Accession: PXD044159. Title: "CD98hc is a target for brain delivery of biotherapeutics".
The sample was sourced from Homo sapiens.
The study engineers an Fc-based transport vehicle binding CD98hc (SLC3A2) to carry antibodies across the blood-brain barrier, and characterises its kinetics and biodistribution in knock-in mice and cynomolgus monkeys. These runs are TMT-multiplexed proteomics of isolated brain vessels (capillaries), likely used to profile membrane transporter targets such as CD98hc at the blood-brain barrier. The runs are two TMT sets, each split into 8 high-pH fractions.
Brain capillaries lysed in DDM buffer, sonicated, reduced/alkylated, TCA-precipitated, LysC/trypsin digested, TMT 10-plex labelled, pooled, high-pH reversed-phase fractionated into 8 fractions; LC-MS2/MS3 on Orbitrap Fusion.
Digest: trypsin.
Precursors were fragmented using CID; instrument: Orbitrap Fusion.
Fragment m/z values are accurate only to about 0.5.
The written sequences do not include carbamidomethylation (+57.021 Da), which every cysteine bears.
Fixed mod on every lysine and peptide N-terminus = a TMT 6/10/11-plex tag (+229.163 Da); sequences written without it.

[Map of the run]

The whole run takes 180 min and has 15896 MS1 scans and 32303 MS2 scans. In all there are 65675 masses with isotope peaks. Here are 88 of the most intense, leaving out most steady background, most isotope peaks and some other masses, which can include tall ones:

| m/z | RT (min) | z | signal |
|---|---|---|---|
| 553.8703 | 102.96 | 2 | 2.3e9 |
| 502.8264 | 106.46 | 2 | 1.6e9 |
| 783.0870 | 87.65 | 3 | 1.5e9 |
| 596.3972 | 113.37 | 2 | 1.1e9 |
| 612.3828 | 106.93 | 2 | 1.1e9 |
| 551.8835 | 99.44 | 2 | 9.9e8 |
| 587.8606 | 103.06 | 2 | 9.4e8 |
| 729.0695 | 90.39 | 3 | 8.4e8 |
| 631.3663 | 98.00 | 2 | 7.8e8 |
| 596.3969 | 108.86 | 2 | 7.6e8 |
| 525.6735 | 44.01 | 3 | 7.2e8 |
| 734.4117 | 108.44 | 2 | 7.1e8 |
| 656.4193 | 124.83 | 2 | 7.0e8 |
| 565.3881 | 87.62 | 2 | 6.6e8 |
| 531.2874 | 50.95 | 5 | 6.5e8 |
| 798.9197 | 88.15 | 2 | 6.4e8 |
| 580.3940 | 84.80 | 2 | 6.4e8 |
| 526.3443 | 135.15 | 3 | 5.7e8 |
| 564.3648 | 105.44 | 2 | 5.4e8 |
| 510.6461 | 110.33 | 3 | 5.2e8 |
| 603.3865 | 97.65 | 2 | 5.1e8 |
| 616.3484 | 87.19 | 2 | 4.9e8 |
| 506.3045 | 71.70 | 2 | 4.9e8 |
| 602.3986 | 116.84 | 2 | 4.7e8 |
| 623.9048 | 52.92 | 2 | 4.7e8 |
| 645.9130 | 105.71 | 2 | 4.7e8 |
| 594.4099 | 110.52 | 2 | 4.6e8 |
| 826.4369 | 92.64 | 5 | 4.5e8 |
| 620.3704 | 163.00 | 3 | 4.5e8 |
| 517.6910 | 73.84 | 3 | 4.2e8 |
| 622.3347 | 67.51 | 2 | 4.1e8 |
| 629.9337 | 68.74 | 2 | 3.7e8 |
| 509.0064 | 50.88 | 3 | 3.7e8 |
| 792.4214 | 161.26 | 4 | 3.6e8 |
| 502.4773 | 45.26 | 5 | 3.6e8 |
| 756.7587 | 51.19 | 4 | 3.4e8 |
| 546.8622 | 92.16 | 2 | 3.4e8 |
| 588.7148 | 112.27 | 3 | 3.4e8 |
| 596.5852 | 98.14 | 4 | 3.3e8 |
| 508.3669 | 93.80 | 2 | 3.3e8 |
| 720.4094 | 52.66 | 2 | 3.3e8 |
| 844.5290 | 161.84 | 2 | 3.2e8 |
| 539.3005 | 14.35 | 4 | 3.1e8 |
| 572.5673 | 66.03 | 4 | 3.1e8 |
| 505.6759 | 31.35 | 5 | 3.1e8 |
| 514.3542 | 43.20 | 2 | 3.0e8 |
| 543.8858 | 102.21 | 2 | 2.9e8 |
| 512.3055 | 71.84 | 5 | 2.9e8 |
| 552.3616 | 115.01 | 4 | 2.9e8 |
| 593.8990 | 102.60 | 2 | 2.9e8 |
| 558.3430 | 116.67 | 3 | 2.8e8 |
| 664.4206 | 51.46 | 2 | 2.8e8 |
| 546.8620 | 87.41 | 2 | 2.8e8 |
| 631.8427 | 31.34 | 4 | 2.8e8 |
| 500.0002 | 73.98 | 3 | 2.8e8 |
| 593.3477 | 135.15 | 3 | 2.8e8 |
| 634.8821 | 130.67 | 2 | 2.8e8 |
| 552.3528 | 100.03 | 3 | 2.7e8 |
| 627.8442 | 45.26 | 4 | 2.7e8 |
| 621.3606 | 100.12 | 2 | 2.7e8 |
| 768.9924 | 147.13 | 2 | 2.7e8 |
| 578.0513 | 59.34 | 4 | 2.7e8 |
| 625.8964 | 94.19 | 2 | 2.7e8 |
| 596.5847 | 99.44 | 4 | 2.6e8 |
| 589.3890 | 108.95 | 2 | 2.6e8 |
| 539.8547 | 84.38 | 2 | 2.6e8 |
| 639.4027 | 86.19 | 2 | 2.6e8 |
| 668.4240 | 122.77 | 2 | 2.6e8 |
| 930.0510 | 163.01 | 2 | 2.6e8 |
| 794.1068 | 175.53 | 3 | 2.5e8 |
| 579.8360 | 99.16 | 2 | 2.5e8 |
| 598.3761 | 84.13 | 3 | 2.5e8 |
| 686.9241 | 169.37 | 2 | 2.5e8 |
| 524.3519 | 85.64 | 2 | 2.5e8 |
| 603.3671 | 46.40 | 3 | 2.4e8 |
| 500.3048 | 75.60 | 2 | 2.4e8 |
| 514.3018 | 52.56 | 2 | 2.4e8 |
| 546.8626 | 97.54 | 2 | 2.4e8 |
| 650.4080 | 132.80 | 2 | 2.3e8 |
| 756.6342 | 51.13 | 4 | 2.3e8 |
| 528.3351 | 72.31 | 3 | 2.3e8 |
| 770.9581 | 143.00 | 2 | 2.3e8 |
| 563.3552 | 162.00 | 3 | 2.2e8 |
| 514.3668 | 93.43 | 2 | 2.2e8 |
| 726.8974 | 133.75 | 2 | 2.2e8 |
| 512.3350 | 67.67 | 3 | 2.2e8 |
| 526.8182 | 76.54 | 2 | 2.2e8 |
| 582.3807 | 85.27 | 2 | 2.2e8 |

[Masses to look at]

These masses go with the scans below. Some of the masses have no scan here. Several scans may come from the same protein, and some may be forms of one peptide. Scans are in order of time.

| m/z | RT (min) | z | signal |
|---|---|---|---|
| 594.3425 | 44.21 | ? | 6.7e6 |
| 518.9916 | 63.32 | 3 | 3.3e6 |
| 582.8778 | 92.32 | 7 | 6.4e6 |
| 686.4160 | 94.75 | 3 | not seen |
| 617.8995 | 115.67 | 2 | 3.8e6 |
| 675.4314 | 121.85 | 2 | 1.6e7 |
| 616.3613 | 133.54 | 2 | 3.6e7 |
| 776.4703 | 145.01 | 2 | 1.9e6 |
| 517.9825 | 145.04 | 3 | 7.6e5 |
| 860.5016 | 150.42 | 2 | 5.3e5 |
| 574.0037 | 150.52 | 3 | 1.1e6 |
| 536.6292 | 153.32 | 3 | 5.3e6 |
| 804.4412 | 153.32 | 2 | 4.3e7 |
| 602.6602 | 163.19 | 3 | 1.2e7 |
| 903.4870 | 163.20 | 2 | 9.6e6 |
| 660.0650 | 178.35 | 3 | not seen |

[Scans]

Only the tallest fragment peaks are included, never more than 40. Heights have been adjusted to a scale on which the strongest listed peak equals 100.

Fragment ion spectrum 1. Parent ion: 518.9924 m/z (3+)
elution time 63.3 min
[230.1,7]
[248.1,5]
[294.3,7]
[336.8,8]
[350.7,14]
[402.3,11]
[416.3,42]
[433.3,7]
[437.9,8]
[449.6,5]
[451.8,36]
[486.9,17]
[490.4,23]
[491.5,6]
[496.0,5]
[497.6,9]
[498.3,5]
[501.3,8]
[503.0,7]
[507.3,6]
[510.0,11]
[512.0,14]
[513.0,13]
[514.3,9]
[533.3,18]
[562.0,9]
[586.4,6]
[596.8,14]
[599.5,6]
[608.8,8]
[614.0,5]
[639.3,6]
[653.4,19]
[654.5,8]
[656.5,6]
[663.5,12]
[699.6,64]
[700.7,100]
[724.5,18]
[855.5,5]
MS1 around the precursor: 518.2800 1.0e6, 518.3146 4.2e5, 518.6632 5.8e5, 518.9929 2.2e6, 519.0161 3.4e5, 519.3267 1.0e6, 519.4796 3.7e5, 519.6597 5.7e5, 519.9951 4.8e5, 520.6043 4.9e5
Ion assignments:
b2: 700.7
b3^2+: 416.3
b4^2+: 451.8
y3: 490.4
y4: 653.4
b5^2+: 533.3
y5: 724.5
b2^2+: 350.7
b6^2+: 562.0
y4 isotope: 654.5
b1^2+: 294.3
y2: 433.3
y3 isotope: 491.5
y6: 855.5
Best match: KLMAYGGK (prob. 99%)

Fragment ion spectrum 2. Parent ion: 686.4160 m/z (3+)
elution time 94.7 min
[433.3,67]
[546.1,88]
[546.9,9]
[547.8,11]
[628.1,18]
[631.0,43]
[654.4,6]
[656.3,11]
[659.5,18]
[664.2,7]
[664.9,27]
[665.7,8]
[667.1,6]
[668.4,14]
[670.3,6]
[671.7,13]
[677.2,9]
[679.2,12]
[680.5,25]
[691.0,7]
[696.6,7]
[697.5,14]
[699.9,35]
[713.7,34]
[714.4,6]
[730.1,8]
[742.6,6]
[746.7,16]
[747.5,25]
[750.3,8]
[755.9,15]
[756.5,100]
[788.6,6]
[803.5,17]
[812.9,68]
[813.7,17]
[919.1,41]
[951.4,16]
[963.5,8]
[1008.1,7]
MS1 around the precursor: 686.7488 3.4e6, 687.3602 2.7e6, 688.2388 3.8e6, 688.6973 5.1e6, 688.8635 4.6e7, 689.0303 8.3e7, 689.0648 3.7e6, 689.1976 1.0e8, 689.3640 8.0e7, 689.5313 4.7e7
Ion assignments:
b12^2+: 756.5
y8^2+: 546.1
b13^2+: 812.9
y2: 433.3
b11^2+: 699.9
b12-H2O^2+: 747.5
b9^2+: 628.1
y4: 659.5
y6: 803.5
b4: 697.5
b8^2+: 547.8
b10^2+: 656.3
y7: 963.5
b11-H2O^2+: 691.0
Best match: RLVVPATQCGSLIGK (prob. 99%)

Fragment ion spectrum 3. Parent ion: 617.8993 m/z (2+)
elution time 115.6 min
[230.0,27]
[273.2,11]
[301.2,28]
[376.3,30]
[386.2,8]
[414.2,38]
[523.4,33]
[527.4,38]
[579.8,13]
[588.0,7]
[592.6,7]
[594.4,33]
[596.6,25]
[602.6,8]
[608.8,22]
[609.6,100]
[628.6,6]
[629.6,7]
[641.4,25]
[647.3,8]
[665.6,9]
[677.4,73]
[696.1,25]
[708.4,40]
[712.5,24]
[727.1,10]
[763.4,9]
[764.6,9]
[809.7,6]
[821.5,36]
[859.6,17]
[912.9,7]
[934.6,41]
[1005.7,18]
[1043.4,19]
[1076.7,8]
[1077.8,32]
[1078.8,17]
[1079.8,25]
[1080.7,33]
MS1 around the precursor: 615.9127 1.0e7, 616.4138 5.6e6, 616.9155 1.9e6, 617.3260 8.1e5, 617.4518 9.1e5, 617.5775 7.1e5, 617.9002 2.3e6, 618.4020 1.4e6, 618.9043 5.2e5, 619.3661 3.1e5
Ion assignments:
y6: 934.6
y4: 708.4
b3: 527.4
b2: 414.2
y5: 821.5
y3: 594.4
y2: 523.4
y1: 376.3
b1: 301.2
b4: 641.4
b5: 712.5
p-H2O^2+: 608.8
b6: 859.6
a1: 273.2
a2: 386.2
Best match: ALINAFK (prob. 99%)

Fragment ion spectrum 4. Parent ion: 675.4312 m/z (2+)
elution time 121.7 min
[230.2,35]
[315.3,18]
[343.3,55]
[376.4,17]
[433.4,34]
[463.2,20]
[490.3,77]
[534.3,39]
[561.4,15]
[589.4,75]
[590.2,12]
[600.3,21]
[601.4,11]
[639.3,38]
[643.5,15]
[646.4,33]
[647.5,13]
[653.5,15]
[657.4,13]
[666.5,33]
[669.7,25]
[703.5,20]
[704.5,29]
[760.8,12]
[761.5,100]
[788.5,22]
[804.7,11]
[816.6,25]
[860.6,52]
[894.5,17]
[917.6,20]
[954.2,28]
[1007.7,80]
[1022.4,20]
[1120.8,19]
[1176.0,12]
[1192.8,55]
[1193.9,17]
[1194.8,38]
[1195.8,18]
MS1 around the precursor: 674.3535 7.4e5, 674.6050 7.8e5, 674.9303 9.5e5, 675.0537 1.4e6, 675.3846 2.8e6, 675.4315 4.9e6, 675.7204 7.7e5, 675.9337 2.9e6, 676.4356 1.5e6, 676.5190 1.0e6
Ion assignments:
y6: 761.5
y8: 1007.7
b2: 490.3
b3: 589.4
b1: 343.3
y7: 860.6
y3: 534.3
y2: 433.4
b4: 646.4
p-H2O^2+: 666.5
y5: 704.5
b6: 816.6
a6: 788.5
b5: 703.5
b7: 917.6
a1: 315.3
y1: 376.4
a3: 561.4
y4: 647.5
b3 isotope: 590.2
Best match: LFVGGLTGK (prob. 99%)

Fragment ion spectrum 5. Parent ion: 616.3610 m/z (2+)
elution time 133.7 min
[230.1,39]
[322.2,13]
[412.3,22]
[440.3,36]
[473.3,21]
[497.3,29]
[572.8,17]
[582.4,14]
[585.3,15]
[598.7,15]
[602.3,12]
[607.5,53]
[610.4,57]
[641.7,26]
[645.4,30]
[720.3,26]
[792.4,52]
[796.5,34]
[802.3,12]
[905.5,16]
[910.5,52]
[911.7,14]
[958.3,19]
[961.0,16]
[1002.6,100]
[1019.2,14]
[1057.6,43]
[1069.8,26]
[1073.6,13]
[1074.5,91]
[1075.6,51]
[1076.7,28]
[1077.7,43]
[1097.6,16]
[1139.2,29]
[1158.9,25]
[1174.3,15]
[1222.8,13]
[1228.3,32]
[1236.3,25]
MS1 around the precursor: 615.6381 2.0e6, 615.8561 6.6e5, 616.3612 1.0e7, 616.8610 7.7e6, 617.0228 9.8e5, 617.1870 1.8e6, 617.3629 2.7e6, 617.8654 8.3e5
Ion assignments:
b4: 610.4
p-H2O^2+: 607.5
b6: 910.5
y6: 792.4
b7: 1057.6
b2: 440.3
b5: 796.5
b3: 497.3
a2: 412.3
y7: 905.5
b6 isotope: 911.7
y2: 322.2
Best match: PIGLWNFR (prob. 99%)

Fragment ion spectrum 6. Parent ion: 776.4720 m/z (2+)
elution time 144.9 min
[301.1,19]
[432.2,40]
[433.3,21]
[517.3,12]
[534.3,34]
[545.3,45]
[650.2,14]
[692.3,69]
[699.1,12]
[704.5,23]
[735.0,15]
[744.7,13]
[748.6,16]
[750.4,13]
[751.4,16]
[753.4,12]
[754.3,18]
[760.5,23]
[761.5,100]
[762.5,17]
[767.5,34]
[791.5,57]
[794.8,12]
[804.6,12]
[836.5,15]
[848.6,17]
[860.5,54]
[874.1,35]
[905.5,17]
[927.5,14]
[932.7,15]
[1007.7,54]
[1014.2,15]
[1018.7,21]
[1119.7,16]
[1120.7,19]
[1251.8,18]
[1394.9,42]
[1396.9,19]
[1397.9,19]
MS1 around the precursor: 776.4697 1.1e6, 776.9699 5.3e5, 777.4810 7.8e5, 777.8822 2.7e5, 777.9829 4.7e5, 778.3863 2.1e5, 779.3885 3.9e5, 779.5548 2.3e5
Relative to scan 4, this peptide measures about 202.08 Da heavier. The peaks in common include that scan's y3, y5, y6, y7 and y8. Moved by the same mass: scan 4's b1 to 545.3 (b3 here), b2 to 692.3 (b4 here), b3 to 791.5 (b5 here), b4 to 848.6 (b6 here), b5 to 905.5 (b7 here).
Ion assignments:
y6: 761.5
b4: 692.3
b5: 791.5
y7: 860.5
y8: 1007.7
b3: 545.3
b2: 432.2
p-H2O^2+: 767.5
y3: 534.3
y5: 704.5
b8: 1018.7
b1: 301.1
y9: 1120.7
y10: 1251.8
b6: 848.6
y6 isotope: 762.5
b7: 905.5
b9: 1119.7
a3 or y3-NH3: 517.3
Best match: AMLFVGGLTGK (prob. 99%)

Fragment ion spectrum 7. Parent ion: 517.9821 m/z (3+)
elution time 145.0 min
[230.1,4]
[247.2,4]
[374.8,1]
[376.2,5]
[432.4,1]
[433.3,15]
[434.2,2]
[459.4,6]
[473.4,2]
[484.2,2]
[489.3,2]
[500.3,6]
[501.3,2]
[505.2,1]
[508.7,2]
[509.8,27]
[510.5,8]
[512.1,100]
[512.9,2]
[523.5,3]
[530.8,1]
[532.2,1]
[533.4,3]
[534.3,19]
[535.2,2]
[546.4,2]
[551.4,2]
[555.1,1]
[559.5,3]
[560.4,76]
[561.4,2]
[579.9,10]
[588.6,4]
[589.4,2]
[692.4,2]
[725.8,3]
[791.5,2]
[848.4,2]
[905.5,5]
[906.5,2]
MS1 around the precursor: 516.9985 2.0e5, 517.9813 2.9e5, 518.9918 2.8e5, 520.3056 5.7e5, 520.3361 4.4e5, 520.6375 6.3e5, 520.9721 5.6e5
The same neutral mass as scan 6, in a different charge state and at about the same time. The peaks in common include scan 6's b4, b5, b6, b7 and y3.
Ion assignments:
p-H2O^3+: 512.1
b9^2+: 560.4
b8^2+: 509.8
y3: 534.3
y2: 433.3
b10-H2O^2+: 579.9
b7: 905.5
y1: 376.2
y3 isotope: 535.2
b5: 791.5
b4: 692.4
b7 isotope: 906.5
b6: 848.4
y2 isotope: 434.2
Best match: AMLFVGGLTGK (prob. 99%)

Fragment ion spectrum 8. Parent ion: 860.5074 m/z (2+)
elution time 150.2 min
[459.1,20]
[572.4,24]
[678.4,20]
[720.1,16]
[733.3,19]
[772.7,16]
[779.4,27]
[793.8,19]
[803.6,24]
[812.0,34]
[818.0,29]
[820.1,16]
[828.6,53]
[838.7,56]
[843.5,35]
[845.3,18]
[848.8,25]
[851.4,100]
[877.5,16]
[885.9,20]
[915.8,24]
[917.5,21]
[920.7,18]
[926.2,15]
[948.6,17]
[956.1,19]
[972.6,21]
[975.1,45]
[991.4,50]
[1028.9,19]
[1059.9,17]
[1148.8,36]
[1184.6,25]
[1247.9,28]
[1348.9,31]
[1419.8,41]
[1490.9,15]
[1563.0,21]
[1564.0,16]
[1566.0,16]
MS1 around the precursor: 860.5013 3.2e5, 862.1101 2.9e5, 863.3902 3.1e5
Ion assignments:
p-H2O^2+: 851.4
y13: 1419.8
y10: 1148.8
b7: 843.5
y12: 1348.9
b10: 1247.9
b4: 572.4
b3: 459.1
y8: 948.6
y7: 877.5
b6: 772.7
Best match: AASISLAQYLINAR (prob. 90%)

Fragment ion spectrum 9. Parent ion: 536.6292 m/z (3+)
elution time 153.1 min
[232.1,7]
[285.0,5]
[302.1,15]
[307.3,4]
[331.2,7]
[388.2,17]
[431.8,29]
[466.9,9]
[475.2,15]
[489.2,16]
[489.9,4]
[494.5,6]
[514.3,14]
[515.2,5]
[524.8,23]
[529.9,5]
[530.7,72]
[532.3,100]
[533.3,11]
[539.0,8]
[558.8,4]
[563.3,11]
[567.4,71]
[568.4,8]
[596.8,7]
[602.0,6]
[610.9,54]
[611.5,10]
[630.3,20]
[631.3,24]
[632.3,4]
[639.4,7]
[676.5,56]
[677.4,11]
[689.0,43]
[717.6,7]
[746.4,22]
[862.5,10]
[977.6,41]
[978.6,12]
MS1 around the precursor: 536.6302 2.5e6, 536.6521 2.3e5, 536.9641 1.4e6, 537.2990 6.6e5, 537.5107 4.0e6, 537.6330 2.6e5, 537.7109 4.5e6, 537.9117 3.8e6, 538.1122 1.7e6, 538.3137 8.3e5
Ion assignments:
y6: 532.3
p-H2O^3+: 530.7
b8^2+: 567.4
b4: 676.5
b9^2+: 610.9
b11^2+: 689.0
b6: 977.6
b5^2+: 431.8
y7: 631.3
y8: 746.4
b10-H2O^2+: 630.3
y4: 388.2
b6^2+: 489.2
y5: 475.2
y6-H2O or y10-H2O^2+: 514.3
b6 isotope: 978.6
b4 isotope: 677.4
y6 isotope: 533.3
b3: 563.3
b5: 862.5
y9^2+: 466.9
b7^2+: 539.0
y3: 331.2
y2: 232.1
b10^2+: 639.4
y11^2+: 596.8
b12^2+: 717.6
b9-H2O^2+: 602.0
b7-H2O^2+: 529.9
y7-H2O^2+: 307.3
y7 isotope: 632.3
Best match: VSFLWDVGSGVGR (prob. 99%)

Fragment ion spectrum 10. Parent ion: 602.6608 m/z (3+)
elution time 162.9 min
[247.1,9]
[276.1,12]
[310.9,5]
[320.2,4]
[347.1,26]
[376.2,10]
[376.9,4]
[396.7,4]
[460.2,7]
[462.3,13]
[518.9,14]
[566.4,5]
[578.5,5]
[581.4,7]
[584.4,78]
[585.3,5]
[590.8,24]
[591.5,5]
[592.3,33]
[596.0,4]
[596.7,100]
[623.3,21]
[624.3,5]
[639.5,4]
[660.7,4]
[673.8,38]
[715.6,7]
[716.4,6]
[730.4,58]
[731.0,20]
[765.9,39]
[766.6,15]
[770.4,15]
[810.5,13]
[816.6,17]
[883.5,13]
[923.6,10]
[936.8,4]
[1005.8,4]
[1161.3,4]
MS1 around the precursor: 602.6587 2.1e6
Ion assignments:
p-H2O^3+: 596.7
b11^2+: 730.4
b12^2+: 765.9
b10^2+: 673.8
b9^2+: 592.3
y3: 347.1
y5: 623.3
b13^2+: 816.6
y6: 770.4
b8^2+: 518.9
b6: 810.5
y7: 883.5
b7^2+: 462.3
y2: 276.1
b7: 923.6
Best match: TFSSSALLM(ox)YLATR (prob. 99%)

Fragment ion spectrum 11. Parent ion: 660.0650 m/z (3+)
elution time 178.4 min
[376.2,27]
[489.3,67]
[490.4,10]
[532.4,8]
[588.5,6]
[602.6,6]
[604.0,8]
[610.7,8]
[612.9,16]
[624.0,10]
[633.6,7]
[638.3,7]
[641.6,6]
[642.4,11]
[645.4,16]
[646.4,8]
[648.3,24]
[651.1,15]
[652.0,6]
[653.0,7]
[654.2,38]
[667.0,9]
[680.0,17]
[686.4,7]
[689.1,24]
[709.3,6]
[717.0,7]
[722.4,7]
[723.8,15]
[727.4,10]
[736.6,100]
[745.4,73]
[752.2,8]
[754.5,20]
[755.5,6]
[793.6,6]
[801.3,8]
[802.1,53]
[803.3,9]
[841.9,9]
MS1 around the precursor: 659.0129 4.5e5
Ion assignments:
b11-H2O^2+: 736.6
b11^2+: 745.4
y2: 489.3
b12^2+: 802.1
p-H2O^3+: 654.2
y1: 376.2
b10^2+: 689.1
b4: 754.5
b10-H2O^2+: 680.0
b9^2+: 645.4
y9^2+: 612.9
y2 isotope: 490.4
b8^2+: 588.5
b4 isotope: 755.5
Best match: FYLTPPQVNSILK (prob. 99%)

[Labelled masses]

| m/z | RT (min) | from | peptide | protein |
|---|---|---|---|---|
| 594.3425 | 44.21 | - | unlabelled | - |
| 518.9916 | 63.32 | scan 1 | KLMAYGGK | LAMA2 |
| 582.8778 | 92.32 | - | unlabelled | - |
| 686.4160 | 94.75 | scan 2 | RLVVPATQCGSLIGK | PCBP1 |
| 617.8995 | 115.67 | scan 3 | ALINAFK | PDP1 |
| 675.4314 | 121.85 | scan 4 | LFVGGLTGK | LAMA2 |
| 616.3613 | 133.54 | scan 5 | PIGLWNFR | LAMA2 |
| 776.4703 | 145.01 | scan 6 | AMLFVGGLTGK | LAMA2 |
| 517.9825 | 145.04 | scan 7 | AMLFVGGLTGK | LAMA2 |
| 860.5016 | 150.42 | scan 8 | AASISLAQYLINAR | PCBP1 |
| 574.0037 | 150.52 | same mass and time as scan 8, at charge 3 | AASISLAQYLINAR | PCBP1 |
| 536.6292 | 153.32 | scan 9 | VSFLWDVGSGVGR | LAMA2 |
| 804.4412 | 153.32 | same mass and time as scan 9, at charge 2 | VSFLWDVGSGVGR | LAMA2 |
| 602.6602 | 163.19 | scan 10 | TFSSSALLM(ox)YLATR | LAMA2 |
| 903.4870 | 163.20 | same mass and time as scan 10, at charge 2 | TFSSSALLM(ox)YLATR | LAMA2 |
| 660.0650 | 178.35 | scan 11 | FYLTPPQVNSILK | PDP1 |

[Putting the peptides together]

- Scans 1, 4, 5, 6, 7, 9 and 10: 6 peptides of Laminin subunit alpha-2 (LAMA2, P24043). These scans cover residues 1245-1252, 2204-2216, 2277-2287, 2312-2319 and 2370-2383 of its 3122 residues.
- Scans 2 and 8: 2 peptides of Poly(rC)-binding protein 1 (PCBP1, Q15365). These scans cover residues 101-115 and 333-346 of its 356 residues.
- Scans 3 and 11: 2 peptides of [Pyruvate dehydrogenase [acetyl-transferring]]-phosphatase 1, mitochondrial (PDP1, Q9P0J1). These scans cover residues 78-90 and 235-241 of its 537 residues.